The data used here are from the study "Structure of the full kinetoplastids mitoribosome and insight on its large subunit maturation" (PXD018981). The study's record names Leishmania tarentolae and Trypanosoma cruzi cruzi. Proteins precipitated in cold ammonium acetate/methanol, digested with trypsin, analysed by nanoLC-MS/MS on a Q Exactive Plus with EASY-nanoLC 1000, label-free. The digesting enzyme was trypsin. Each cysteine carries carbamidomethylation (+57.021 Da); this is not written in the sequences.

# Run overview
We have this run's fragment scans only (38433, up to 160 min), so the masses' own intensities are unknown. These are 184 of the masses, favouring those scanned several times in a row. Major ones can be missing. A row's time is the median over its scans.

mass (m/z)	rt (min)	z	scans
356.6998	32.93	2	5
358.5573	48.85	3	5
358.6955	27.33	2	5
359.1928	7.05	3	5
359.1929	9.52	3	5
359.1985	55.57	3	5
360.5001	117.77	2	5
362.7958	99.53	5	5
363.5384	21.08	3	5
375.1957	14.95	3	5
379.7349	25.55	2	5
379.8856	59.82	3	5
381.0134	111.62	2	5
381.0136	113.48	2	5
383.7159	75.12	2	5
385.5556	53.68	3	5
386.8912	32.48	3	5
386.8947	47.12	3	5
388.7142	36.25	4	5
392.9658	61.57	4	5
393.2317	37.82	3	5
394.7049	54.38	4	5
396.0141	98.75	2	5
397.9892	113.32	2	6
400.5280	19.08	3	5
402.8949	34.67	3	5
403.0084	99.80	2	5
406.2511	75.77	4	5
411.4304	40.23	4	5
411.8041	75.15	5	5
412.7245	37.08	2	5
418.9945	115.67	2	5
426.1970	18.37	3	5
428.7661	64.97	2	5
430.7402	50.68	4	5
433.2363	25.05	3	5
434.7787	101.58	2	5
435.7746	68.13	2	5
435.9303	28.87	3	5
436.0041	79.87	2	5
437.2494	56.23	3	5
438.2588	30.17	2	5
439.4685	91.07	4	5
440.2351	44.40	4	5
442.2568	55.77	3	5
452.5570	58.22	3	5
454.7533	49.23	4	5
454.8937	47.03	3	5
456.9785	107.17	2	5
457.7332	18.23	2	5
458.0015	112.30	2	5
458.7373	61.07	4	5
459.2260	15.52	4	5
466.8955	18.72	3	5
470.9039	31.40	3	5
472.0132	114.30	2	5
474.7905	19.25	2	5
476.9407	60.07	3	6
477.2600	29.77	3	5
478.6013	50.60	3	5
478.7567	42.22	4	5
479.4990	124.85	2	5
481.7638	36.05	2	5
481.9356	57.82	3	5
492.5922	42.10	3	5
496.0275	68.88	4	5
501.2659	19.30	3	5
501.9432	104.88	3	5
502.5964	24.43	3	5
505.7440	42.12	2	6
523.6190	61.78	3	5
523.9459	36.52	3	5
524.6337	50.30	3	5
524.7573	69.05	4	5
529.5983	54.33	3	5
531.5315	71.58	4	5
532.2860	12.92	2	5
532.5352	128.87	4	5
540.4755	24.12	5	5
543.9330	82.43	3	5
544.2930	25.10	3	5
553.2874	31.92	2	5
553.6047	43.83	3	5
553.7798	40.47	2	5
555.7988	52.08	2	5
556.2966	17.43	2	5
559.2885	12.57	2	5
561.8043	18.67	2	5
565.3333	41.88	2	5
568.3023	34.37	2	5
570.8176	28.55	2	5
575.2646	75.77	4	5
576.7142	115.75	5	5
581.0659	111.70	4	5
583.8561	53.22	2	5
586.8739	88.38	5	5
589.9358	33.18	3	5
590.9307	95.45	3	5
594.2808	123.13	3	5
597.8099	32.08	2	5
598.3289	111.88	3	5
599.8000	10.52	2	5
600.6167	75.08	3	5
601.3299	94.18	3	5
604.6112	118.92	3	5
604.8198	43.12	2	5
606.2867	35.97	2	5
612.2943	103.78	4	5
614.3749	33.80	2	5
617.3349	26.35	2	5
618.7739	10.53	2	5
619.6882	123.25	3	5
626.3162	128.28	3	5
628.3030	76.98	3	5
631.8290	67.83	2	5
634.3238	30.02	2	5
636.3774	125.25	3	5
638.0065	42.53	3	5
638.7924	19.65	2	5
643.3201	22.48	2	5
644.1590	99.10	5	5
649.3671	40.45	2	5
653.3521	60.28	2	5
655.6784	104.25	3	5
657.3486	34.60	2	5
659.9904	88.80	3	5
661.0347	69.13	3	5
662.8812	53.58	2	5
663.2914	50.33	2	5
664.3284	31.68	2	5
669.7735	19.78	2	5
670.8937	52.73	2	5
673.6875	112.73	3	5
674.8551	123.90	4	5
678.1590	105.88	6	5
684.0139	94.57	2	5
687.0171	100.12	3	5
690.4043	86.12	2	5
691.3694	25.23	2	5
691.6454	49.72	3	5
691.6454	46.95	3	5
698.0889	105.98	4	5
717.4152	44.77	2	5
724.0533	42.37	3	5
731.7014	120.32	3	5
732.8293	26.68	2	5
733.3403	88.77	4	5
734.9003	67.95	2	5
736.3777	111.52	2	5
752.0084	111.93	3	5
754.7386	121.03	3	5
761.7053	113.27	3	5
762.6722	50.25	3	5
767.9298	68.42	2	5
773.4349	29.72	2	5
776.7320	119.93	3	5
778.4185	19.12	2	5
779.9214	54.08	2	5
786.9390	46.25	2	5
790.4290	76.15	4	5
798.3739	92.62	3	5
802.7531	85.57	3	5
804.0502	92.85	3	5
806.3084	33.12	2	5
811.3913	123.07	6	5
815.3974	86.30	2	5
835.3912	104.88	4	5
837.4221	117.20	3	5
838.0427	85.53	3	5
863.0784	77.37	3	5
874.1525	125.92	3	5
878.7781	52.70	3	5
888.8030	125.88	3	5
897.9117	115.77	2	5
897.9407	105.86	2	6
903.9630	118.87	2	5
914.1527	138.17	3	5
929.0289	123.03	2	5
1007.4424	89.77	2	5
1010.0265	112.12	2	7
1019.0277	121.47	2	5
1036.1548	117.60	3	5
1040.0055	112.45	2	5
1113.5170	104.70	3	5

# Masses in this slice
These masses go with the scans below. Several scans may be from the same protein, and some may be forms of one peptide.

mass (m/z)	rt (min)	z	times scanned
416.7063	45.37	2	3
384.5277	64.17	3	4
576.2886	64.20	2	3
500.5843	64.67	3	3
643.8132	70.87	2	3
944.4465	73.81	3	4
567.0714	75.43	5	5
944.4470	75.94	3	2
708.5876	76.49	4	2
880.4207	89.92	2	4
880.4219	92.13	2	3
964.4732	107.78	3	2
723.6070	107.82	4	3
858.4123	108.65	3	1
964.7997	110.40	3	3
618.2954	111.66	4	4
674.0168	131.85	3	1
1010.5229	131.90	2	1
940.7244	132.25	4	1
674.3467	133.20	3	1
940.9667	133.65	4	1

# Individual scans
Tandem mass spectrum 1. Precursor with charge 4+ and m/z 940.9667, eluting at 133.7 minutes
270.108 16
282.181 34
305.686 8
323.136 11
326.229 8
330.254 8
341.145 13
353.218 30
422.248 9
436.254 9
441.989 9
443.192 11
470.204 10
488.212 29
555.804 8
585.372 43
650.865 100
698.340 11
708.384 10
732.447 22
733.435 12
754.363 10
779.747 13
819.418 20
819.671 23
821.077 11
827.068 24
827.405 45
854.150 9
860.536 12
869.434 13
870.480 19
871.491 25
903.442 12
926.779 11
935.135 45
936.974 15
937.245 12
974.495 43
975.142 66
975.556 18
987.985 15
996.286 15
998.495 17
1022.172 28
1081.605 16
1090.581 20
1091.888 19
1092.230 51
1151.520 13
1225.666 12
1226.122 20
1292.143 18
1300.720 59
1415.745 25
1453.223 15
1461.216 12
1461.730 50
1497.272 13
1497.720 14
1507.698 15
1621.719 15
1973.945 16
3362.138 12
Hits: {"FDGPAPIAAPQNMN(+0.98)STKTNEFIDPIDDKFPLSIR": "45%", "FDGPAPIAAPQNMNSTKTN(+0.98)EFIDPIDDKFPLSIR": "35%"}
Annotation, assuming the first: 270.108 (int DGP); 282.181 (int API); 341.145 (int DGPA); 353.218 (int APIA); 470.204 (b5-H2O); 488.212 (b5); 585.372 (y5); 650.865 (y11++); 698.340 (b7); 708.384 (y12++); 732.447 (y6); 860.536 (y7); 974.495 (y25+++); 975.556 (y8); 1090.581 (y9); 1091.888 (y29+++); 1092.230 (y29+++ 13C); 1226.122 (y21++); 1300.720 (y11); 1415.745 (y12); 1461.216 (y25++)

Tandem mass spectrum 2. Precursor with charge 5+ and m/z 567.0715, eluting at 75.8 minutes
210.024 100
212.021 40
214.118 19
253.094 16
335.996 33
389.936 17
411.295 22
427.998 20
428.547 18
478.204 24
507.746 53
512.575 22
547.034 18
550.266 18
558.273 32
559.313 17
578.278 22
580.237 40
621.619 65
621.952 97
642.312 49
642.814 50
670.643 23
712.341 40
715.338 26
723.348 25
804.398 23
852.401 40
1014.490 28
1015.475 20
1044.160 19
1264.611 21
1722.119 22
Hits: {"NVIHDGSVFPTEHDPATPTTHEHHR": "90%"}
Annotation: 214.118 (b2); 428.547 (y11+++); 507.746 (y8++); 512.575 (y13+++); 558.273 (y9++); 578.278 (y4); 580.237 (int PTEHD); 621.619 (y16+++); 621.952 (y16+++ 13C); 642.312 (y11++); 642.814 (y11++ 13C); 670.643 (y17+++); 715.338 (y5); 723.348 (b7); 804.398 (b8-H2O); 1014.490 (y8)

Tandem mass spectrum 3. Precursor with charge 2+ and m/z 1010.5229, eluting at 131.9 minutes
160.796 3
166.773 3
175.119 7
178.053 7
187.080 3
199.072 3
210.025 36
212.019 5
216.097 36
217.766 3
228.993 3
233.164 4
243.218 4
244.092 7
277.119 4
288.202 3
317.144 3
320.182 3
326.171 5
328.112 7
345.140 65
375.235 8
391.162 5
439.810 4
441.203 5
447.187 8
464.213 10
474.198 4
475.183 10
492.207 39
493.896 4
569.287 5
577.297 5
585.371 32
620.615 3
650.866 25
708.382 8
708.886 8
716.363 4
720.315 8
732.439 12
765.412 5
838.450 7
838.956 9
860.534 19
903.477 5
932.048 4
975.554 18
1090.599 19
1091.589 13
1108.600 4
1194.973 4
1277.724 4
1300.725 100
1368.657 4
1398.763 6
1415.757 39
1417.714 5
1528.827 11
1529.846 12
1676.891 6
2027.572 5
Hits: {"TNEFIDPIDDKFPLSIR": "99%"}
Annotation: 175.119 (y1); 199.072 (b2-NH3); 216.097 (b2); 244.092 (int NE); 277.119 (int EF); 288.202 (y2); 317.144 (a3); 326.171 (int IDP); 328.112 (b3-NH3); 345.140 (b3); 375.235 (y3); 391.162 (int NEF); 464.213 (a4); 474.198 (b4-H2O); 475.183 (b4-NH3); 492.207 (b4); 585.371 (y5); 650.866 (y11++); 708.382 (y12++); 708.886 (y12++ 13C); 716.363 (int PIDDKF); 720.315 (b6); 732.439 (y6); 838.450 (y14++); 838.956 (y14++ 13C); 860.534 (y7); 975.554 (y8); 1300.725 (y11); 1415.757 (y12); 1528.827 (y13)

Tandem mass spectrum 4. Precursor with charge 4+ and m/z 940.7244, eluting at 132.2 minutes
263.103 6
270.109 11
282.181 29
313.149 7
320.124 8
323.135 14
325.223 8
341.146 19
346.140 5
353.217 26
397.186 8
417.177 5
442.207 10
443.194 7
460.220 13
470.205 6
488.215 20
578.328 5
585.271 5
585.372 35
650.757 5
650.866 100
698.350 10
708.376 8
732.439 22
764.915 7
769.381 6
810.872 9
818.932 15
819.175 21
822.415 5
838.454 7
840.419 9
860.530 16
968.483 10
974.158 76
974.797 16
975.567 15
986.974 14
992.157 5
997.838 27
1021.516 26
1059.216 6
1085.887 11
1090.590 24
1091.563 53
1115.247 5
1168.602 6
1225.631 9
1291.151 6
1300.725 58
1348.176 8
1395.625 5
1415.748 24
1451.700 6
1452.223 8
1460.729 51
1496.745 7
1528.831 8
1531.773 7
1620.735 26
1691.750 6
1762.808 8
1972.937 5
Relative to scan 3, this peptide measures about 1739.84 Da heavier. Shared peaks include that scan's y7, y8, y11, y11++, y12, y12++, y13 and y14++.
Hits: {"FDGPAPIAAPQNMNSTKTNEFIDPIDDKFPLSIR": "99%"}
Annotation: 263.103 (b2); 270.109 (int DGP); 282.181 (int API); 320.124 (b3); 341.146 (int DGPA); 353.217 (int APIA); 417.177 (b4); 460.220 (a5); 470.205 (b5-H2O); 488.215 (b5); 578.328 (int PIAAPQ); 585.271 (b6); 585.372 (y5); 650.866 (y11++); 698.350 (b7); 708.376 (y12++); 732.439 (y6); 764.915 (y13++); 769.381 (b8); 822.415 (b9-H2O); 838.454 (y14++); 840.419 (b9); 860.530 (y7); 974.158 (y25+++); 975.567 (y8); 997.838 (y26+++); 1021.516 (y27+++); 1059.216 (y28+++); 1090.590 (y9); 1091.563 (y29+++); 1115.247 (y30+++); 1168.602 (y20++); 1225.631 (y21++); 1291.151 (y22++); 1300.725 (y11); 1348.176 (y23++); 1415.748 (y12); 1451.700 (y25-H2O++); 1452.223 (y25-NH3++); 1460.729 (y25++); 1528.831 (y13); 1531.773 (y27++)

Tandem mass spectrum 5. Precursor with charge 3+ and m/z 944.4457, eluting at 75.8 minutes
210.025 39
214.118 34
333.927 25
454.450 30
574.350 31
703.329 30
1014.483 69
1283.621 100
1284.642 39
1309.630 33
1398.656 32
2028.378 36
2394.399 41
Hits: {"NVIHDGSVFPTEHDPATPTTHEHHR": "60%"}
Annotation: 214.118 (b2); 1014.483 (y8); 1283.621 (y11); 1398.656 (y12)

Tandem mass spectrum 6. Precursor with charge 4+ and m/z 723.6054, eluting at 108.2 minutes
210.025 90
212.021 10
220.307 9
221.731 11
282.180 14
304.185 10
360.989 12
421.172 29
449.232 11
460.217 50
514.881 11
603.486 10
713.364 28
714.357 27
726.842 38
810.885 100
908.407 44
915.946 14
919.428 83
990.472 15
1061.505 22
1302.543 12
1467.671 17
Hits: {"YRMPTQMPKFDGPAPIAAPQNMNSTK": "90%"}
Annotation: 282.180 (int API); 449.232 (y4); 460.217 (y8++); 726.842 (b12++); 810.885 (b14++); 908.407 (b7); 915.946 (b16++); 919.428 (y8); 990.472 (y9); 1061.505 (y10)

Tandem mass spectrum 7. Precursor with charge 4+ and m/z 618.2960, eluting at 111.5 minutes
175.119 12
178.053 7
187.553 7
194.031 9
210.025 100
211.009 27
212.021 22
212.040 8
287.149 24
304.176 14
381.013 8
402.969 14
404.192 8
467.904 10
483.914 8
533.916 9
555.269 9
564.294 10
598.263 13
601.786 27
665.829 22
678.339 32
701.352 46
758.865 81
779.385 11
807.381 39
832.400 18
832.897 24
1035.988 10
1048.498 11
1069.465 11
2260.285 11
Hits: {"FRPYNEFDAKGREYVEYMR": "99%"}
Annotation: 175.119 (y1); 287.149 (b2-NH3); 304.176 (b2); 404.192 (b6++); 467.904 (y11+++); 555.269 (y13+++); 564.294 (b4); 598.263 (y4); 601.786 (y9++); 665.829 (y10++); 678.339 (b5); 701.352 (y11++); 758.865 (y12++); 779.385 (a6); 807.381 (b6); 832.400 (y13++); 832.897 (y13++ 13C); 1069.465 (b8)

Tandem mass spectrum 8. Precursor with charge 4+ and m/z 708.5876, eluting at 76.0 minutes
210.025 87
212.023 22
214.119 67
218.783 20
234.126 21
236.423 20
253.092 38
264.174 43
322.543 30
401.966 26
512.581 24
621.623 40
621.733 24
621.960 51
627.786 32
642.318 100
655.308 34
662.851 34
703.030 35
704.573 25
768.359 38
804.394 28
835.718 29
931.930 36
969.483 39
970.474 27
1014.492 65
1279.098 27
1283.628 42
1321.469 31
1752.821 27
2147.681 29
The same neutral mass as scan 2, at another charge and at about the same time. Shared peaks include that scan's b2, y8, y11++, y13+++ and y16+++.
Hits: {"NVIHDGSVFPTEHDPATPTTHEHHR": "90%"}
Annotation: 214.119 (b2); 253.092 (int HD); 512.581 (y13+++); 621.623 (y16+++); 621.960 (y16+++ 13C); 642.318 (y11++); 655.308 (y23++++); 768.359 (y13++); 804.394 (b8-H2O); 835.718 (y22+++); 931.930 (y16++); 969.483 (b9); 1014.492 (y8); 1283.628 (y11)

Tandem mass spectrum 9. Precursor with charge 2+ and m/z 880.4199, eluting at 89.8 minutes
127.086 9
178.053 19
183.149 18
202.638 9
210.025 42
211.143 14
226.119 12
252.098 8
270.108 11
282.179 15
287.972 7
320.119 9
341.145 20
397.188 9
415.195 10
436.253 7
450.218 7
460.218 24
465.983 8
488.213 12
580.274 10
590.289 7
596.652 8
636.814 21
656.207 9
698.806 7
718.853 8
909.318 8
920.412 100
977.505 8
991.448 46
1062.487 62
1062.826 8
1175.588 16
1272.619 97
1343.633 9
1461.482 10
Hits: {"FDGPAPIAAPQN(+0.98)MNSTK": "50%", "FDGPAPIAAPQNMN(+0.98)STK": "35%", "FDGPAPIAAPQ(+0.98)NMNSTK": "5%"}
Annotation, assuming the first: 183.149 (int PI-CO); 211.143 (int PI); 226.119 (int PQ); 270.108 (int DGP); 282.179 (int API); 320.119 (b3); 341.145 (int PQN(+0.98)); 460.218 (a5); 488.213 (b5); 580.274 (y5); 636.814 (y12++); 920.412 (y8); 991.448 (y9); 1062.487 (y10); 1272.619 (y12)

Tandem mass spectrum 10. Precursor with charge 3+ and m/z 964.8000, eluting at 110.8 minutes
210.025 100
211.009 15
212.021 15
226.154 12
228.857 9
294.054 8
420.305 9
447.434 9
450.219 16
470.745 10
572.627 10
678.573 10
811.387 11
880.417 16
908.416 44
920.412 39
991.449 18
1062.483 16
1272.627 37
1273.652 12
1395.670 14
Compared with scan 6, this peptide measures about 0.99 Da heavier. The peaks in common include scan 6's b7. Shifted by that mass: scan 6's y4 to 450.219, y8 to 920.412, y9 to 991.449, y10 to 1062.483.
Hits: {"YRMPTQMPKFDGPAPIAAPQNMN(+0.98)STK": "70%", "YRMPTQMPKFDGPAPIAAPQN(+0.98)MNSTK": "10%"}
Annotation, assuming the first: 226.154 (int PK); 450.219 (y4); 880.417 (y17++); 908.416 (b7); 920.412 (y8); 991.449 (y9); 1062.483 (y10); 1272.627 (y12); 1395.670 (b11)

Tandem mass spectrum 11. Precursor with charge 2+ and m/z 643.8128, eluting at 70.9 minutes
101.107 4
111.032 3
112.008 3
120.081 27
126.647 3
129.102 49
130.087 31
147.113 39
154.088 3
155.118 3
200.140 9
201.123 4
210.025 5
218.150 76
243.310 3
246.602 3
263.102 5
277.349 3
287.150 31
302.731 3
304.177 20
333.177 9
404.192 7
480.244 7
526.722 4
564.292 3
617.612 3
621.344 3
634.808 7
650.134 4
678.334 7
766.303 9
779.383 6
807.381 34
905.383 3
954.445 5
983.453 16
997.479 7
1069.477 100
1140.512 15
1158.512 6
Against scan 7, this peptide measures about 1183.54 Da lighter. Recurring here: scan 7's b2, b4, b5, b6, b6++ and b8.
Hits: {"FRPYNEFDAK": "99%"}
Annotation: 101.107 (imm K); 120.081 (imm F); 129.102 (y1-H2O); 130.087 (y1-NH3); 147.113 (y1); 200.140 (y2-H2O); 201.123 (y2-NH3); 218.150 (y2); 263.102 (int FD); 287.150 (b2-NH3); 304.177 (b2); 333.177 (y3); 404.192 (b6++); 480.244 (y4); 526.722 (b8-NH3++); 564.292 (b4); 634.808 (prec-H2O++); 678.334 (b5); 766.303 (int PYNEFD); 779.383 (a6); 807.381 (b6); 954.445 (b7); 983.453 (y8); 1069.477 (b8); 1140.512 (b9)

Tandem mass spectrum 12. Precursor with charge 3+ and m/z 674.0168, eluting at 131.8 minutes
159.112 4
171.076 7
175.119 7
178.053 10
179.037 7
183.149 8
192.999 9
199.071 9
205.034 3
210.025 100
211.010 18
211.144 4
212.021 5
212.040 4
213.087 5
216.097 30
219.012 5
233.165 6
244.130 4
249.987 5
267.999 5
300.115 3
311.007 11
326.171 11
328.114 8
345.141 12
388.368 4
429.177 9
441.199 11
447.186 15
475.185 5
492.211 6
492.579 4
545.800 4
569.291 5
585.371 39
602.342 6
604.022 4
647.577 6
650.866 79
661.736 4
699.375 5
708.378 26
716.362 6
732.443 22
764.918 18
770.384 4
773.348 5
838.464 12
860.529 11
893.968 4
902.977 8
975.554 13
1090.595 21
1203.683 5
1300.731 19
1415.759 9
Same neutral mass as scan 3, at another charge and at about the same time. The peaks in common include that scan's y6, y7, y8, y11, y11++, y12, y12++ and y14++.
Hits: {"TNEFIDPIDDKFPLSIR": "99%"}
Annotation: 175.119 (y1); 183.149 (int PI-CO); 199.071 (b2-NH3); 211.144 (int PI); 213.087 (int DP); 216.097 (b2); 244.130 (int DK); 326.171 (int IDP); 328.114 (b3-NH3); 345.141 (b3); 441.199 (int DPID); 475.185 (b4-NH3); 492.211 (b4); 545.800 (y9++); 569.291 (int PIDDK); 585.371 (y5); 602.342 (y10++); 650.866 (y11++); 699.375 (y12-H2O++); 708.378 (y12++); 716.362 (int PIDDKF); 732.443 (y6); 764.918 (y13++); 838.464 (y14++); 860.529 (y7); 893.968 (y15-H2O++); 902.977 (y15++); 975.554 (y8); 1090.595 (y9); 1203.683 (y10); 1300.731 (y11); 1415.759 (y12)

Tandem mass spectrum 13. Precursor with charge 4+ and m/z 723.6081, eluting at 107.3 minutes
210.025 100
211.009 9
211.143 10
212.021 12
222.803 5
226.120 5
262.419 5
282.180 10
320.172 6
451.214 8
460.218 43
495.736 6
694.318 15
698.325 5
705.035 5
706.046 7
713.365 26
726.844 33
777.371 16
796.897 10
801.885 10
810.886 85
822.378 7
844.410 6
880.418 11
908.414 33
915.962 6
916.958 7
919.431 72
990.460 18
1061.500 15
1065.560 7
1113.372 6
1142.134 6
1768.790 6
Same precursor as scan 6. Shared peaks include scan 6's b7, b12++, b14++, b16++, y8, y8++, y9 and y10.
Hits: {"YRMPTQMPKFDGPAPIAAPQNMNSTK": "90%"}
Annotation: 211.143 (int PI); 226.120 (int PQ); 282.180 (int API); 320.172 (b2); 451.214 (b3); 460.218 (y8++); 495.736 (y9++); 694.318 (y6); 698.325 (b11++); 726.844 (b12++); 777.371 (b6); 801.885 (b14-H2O++); 810.886 (b14++); 822.378 (y7); 880.418 (a7); 908.414 (b7); 915.962 (b16++); 919.431 (y8); 990.460 (y9); 1061.500 (y10)

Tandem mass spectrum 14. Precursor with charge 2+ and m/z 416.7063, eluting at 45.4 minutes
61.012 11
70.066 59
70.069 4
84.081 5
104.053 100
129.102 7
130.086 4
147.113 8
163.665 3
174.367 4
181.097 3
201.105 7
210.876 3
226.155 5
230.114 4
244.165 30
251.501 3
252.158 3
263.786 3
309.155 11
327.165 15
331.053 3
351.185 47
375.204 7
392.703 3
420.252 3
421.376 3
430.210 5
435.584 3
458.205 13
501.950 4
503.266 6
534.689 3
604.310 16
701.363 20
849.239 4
Hits: {"MPTQMPK": "99%"}
Annotation: 70.066 (imm P); 84.081 (imm K-NH3); 104.053 (imm M); 129.102 (y1-H2O); 130.086 (y1-NH3); 147.113 (y1); 201.105 (a2); 226.155 (y2-H2O); 230.114 (int TQ); 244.165 (y2); 309.155 (int PTQ-H2O); 327.165 (int PTQ); 351.185 (y6++); 375.204 (y3); 430.210 (a4); 458.205 (b4); 503.266 (y4); 604.310 (y5); 701.363 (y6)

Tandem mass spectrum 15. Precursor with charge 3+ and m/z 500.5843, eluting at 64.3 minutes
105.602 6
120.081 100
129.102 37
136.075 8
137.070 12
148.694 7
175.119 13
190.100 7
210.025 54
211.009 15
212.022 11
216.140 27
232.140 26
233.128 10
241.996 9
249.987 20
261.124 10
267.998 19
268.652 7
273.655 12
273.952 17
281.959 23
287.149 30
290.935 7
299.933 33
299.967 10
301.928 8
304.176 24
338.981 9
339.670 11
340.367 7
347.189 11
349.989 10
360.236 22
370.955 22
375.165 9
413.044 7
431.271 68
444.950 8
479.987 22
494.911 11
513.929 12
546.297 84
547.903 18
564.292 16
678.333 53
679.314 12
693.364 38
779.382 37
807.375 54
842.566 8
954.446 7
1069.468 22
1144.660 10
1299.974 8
Against scan 11, the neutral mass is about 213.12 Da heavier. The peaks in common include that scan's b2, b4, b5, b6, b7 and b8. Shifted by that mass: that scan's y1 to 360.236 (y3 here), y2 to 431.271 (y4 here), y3 to 546.297 (y5 here), y4 to 693.364 (y6 here).
Hits: {"FRPYNEFDAKGR": "99%"}
Annotation: 120.081 (imm F); 136.075 (imm Y); 175.119 (y1); 216.140 (y4++); 232.140 (y2); 233.128 (int PY-CO); 261.124 (int PY); 273.655 (y5++); 287.149 (b2-NH3); 304.176 (b2); 339.670 (b5++); 347.189 (y6++); 360.236 (y3); 375.165 (int PYN); 431.271 (y4); 494.911 (prec-NH3+++); 546.297 (y5); 564.292 (b4); 678.333 (b5); 693.364 (y6); 779.382 (a6); 807.375 (b6); 954.446 (b7); 1069.468 (b8)

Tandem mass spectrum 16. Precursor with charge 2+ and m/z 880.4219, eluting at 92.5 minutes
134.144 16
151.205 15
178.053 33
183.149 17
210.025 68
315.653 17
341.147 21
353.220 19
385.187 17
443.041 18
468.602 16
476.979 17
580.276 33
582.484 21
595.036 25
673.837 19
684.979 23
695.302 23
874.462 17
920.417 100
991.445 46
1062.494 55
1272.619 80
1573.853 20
Hits: {"FDGPAPIAAPQN(+0.98)MNSTK": "85%"}
Annotation: 341.147 (int PQN(+0.98)); 353.220 (int APIA); 580.276 (y5); 695.302 (y6); 920.417 (y8); 991.445 (y9); 1062.494 (y10); 1272.619 (y12)

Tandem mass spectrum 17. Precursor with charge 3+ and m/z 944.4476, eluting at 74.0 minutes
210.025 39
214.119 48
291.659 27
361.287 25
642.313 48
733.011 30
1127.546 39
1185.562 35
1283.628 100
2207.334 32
The same neutral mass as scan 8, in a different charge state, but 2 min earlier. Recurring here: scan 8's b2, y11 and y11++.
Hits: {"NVIHDGSVFPTEHDPATPTTHEHHR": "60%"}
Annotation: 214.119 (b2); 642.313 (y11++); 1127.546 (b21++); 1283.628 (y11)

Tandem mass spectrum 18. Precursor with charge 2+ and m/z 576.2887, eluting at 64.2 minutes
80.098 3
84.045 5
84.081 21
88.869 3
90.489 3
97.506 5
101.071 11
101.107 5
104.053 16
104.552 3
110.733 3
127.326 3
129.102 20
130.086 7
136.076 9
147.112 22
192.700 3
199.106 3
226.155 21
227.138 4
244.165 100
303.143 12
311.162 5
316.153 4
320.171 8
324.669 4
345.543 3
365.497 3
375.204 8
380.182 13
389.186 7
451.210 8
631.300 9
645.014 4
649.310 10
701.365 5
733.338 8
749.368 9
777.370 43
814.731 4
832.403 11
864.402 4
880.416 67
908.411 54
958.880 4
Compared with scan 14, the neutral mass is about 319.16 Da heavier. Shared peaks include scan 14's y1, y2, y3 and y6. Moved by the same mass: scan 14's b4 to 777.370 (b6 here).
Hits: {"YRMPTQMPK": "99%"}
Annotation: 84.045 (imm Q-NH3); 84.081 (imm K-NH3); 101.071 (imm Q); 101.107 (imm K); 104.053 (imm M); 129.102 (y1-H2O); 130.086 (y1-NH3); 136.076 (imm Y); 147.112 (y1); 199.106 (int PT); 226.155 (y2-H2O); 227.138 (y2-NH3); 244.165 (y2); 303.143 (b2-NH3); 316.153 (b5-H2O++); 320.171 (b2); 375.204 (y3); 380.182 (b6-H2O++); 389.186 (b6++); 451.210 (b3); 631.300 (b5-H2O); 649.310 (b5); 701.365 (y6); 777.370 (b6); 832.403 (y7); 880.416 (a7); 908.411 (b7)

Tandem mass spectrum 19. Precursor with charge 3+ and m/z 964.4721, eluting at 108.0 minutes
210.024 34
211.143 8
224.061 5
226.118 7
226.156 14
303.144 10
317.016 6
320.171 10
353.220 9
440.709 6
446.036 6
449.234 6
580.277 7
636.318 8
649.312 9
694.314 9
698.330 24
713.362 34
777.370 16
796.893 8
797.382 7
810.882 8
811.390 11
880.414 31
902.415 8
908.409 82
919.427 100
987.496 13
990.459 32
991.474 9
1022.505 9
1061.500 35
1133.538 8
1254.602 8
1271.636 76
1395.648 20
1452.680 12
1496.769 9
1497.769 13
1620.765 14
Same neutral mass as scan 6, at another charge and at about the same time. Recurring here: scan 6's b7, b14++, y4, y8, y9 and y10.
Hits: {"YRMPTQMPKFDGPAPIAAPQNMNSTK": "99%"}
Annotation: 211.143 (int PI); 226.118 (int PQ); 226.156 (int PK); 303.144 (b2-NH3); 320.171 (b2); 353.220 (int APIA); 449.234 (y4); 580.277 (y5); 636.318 (y12++); 649.312 (b5); 694.314 (y6); 698.330 (b11++); 777.370 (b6); 797.382 (y16-H2O++); 810.882 (b14++); 811.390 (b14++ 13C); 880.414 (a7); 908.409 (b7); 919.427 (y8); 990.459 (y9); 1061.500 (y10); 1133.538 (b9); 1254.602 (y12-NH3); 1271.636 (y12); 1395.648 (b11); 1452.680 (b12); 1496.769 (y15); 1497.769 (y15 13C); 1620.765 (b14)

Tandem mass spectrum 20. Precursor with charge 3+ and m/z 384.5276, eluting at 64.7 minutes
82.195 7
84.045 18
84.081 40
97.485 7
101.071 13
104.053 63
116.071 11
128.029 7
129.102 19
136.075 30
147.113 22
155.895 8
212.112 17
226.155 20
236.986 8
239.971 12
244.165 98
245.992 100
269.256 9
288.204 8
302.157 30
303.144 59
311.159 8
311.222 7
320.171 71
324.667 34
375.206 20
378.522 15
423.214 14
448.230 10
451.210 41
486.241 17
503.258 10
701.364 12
Same neutral mass as scan 18, at another charge. The peaks in common include scan 18's b2, b3, y1, y2, y3 and y6.
Hits: {"YRMPTQMPK": "99%"}
Annotation: 84.045 (imm Q-NH3); 84.081 (imm K-NH3); 101.071 (imm Q); 104.053 (imm M); 129.102 (y1-H2O); 136.075 (imm Y); 147.113 (y1); 226.155 (y2-H2O); 244.165 (y2); 302.157 (b2-H2O); 303.144 (b2-NH3); 320.171 (b2); 375.206 (y3); 378.522 (prec-H2O+++); 423.214 (a3); 451.210 (b3); 486.241 (y4-NH3); 503.258 (y4); 701.364 (y6)

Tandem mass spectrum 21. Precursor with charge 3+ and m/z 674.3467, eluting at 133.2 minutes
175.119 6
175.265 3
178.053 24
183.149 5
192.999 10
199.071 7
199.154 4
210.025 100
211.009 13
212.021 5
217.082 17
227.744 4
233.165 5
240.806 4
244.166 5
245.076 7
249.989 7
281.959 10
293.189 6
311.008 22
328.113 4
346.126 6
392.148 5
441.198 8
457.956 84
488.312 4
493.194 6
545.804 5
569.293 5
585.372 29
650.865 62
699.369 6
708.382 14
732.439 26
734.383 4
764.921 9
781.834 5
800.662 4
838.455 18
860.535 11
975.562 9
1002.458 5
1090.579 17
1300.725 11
Against scan 3, this peptide measures about 0.99 Da heavier. Shared peaks include that scan's y5, y6, y7, y8, y11, y11++, y12++ and y14++. Shifted by that mass: scan 3's b2 to 217.082, b3 to 346.126, b4 to 493.194.
Hits: {"TN(+0.98)EFIDPIDDKFPLSIR": "98%"}
Annotation: 175.119 (y1); 199.071 (b2-H2O); 217.082 (b2); 245.076 (int N(+0.98)E); 293.189 (y5++); 328.113 (b3-H2O); 346.126 (b3); 392.148 (int N(+0.98)EF); 441.198 (int DPID); 493.194 (b4); 545.804 (y9++); 569.293 (int PIDDK); 585.372 (y5); 650.865 (y11++); 699.369 (y12-H2O++); 708.382 (y12++); 732.439 (y6); 764.921 (y13++); 838.455 (y14++); 860.535 (y7); 975.562 (y8); 1090.579 (y9); 1300.725 (y11)

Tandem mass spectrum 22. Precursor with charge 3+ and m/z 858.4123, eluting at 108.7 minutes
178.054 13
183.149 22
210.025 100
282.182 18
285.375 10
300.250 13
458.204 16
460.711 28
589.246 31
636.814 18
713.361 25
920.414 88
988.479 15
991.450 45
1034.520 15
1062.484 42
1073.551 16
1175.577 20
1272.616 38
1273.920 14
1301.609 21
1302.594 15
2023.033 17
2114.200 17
Hits: {"MPTQMPKFDGPAPIAAPQN(+0.98)MNSTK": "45%", "MPTQMPKFDGPAPIAAPQNMN(+0.98)STK": "40%", "MPTQMPKFDGPAPIAAPQ(+0.98)NMNSTK": "5%"}
Annotation, assuming the first: 282.182 (int API); 458.204 (b4); 460.711 (y8++); 589.246 (b5); 636.814 (y12++); 920.414 (y8); 988.479 (b19-H2O++); 991.450 (y9); 1062.484 (y10); 1175.577 (y11); 1272.616 (y12); 1301.609 (b12)

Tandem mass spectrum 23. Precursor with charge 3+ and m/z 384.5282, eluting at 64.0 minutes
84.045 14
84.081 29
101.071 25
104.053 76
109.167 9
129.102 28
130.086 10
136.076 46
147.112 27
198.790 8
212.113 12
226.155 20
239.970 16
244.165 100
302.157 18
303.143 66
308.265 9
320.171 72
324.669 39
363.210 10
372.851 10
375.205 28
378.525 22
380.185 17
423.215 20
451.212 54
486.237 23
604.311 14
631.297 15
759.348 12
Same neutral mass as scan 18, at another charge and at about the same time. Shared peaks include that scan's b2, b3, y1, y2 and y3.
Hits: {"YRMPTQMPK": "99%"}
Annotation: 84.045 (imm Q-NH3); 84.081 (imm K-NH3); 101.071 (imm Q); 104.053 (imm M); 129.102 (y1-H2O); 130.086 (y1-NH3); 136.076 (imm Y); 147.112 (y1); 226.155 (y2-H2O); 244.165 (y2); 302.157 (b2-H2O); 303.143 (b2-NH3); 320.171 (b2); 375.205 (y3); 378.525 (prec-H2O+++); 380.185 (b6-H2O++); 423.215 (a3); 451.212 (b3); 486.237 (y4-NH3); 604.311 (y5); 631.297 (b5-H2O)

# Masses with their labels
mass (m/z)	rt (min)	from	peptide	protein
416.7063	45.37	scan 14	MPTQMPK	LysM domain-containing protein (Q4DEM5)
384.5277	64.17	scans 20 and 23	YRMPTQMPK	LysM domain-containing protein (Q4DEM5)
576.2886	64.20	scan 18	YRMPTQMPK	LysM domain-containing protein (Q4DEM5)
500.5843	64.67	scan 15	FRPYNEFDAKGR	LysM domain-containing protein (Q4DEM5)
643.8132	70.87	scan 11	FRPYNEFDAK	LysM domain-containing protein (Q4DEM5)
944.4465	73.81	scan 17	NVIHDGSVFPTEHDPATPTTHEHHR (uncertain)	a variant or close relative of LysM domain-containing protein (Q4DEM5), if the peptide is right
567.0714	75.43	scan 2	NVIHDGSVFPTEHDPATPTTHEHHR	a variant or close relative of LysM domain-containing protein (Q4DEM5)
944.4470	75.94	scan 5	NVIHDGSVFPTEHDPATPTTHEHHR (uncertain)	a variant or close relative of LysM domain-containing protein (Q4DEM5), if the peptide is right
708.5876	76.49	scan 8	NVIHDGSVFPTEHDPATPTTHEHHR	a variant or close relative of LysM domain-containing protein (Q4DEM5)
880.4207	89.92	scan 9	FDGPAPIAAPQN(+0.98)MNSTK (site uncertain)	LysM domain-containing protein (Q4DEM5)
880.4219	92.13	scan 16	FDGPAPIAAPQN(+0.98)MNSTK	LysM domain-containing protein (Q4DEM5)
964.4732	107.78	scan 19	YRMPTQMPKFDGPAPIAAPQNMNSTK	LysM domain-containing protein (Q4DEM5)
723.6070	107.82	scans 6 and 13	YRMPTQMPKFDGPAPIAAPQNMNSTK	LysM domain-containing protein (Q4DEM5)
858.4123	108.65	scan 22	MPTQMPKFDGPAPIAAPQN(+0.98)MNSTK (site uncertain)	LysM domain-containing protein (Q4DEM5)
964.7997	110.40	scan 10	YRMPTQMPKFDGPAPIAAPQNMN(+0.98)STK (uncertain)	LysM domain-containing protein (Q4DEM5), if the peptide is right
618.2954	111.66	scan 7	FRPYNEFDAKGREYVEYMR	LysM domain-containing protein (Q4DEM5)
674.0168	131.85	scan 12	TNEFIDPIDDKFPLSIR	LysM domain-containing protein (Q4DEM5)
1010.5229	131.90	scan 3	TNEFIDPIDDKFPLSIR	LysM domain-containing protein (Q4DEM5)
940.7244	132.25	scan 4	FDGPAPIAAPQNMNSTKTNEFIDPIDDKFPLSIR	LysM domain-containing protein (Q4DEM5)
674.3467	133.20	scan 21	TN(+0.98)EFIDPIDDKFPLSIR	LysM domain-containing protein (Q4DEM5)
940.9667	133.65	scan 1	FDGPAPIAAPQNMN(+0.98)STKTNEFIDPIDDKFPLSIR (only a guess)	LysM domain-containing protein (Q4DEM5), if the peptide is right

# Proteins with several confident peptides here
- Scans 2, 3, 4, 6, 7, 8, 9, 11, 12, 13, 14, 15, 16, 18, 19, 20, 21, 22 and 23: 11 peptides of LysM domain-containing protein (Tc00.1047053507941.10, Q4DEM5, Trypanosoma cruzi) or of its close relatives. Scans 1, 5, 10 and 17 may belong here too.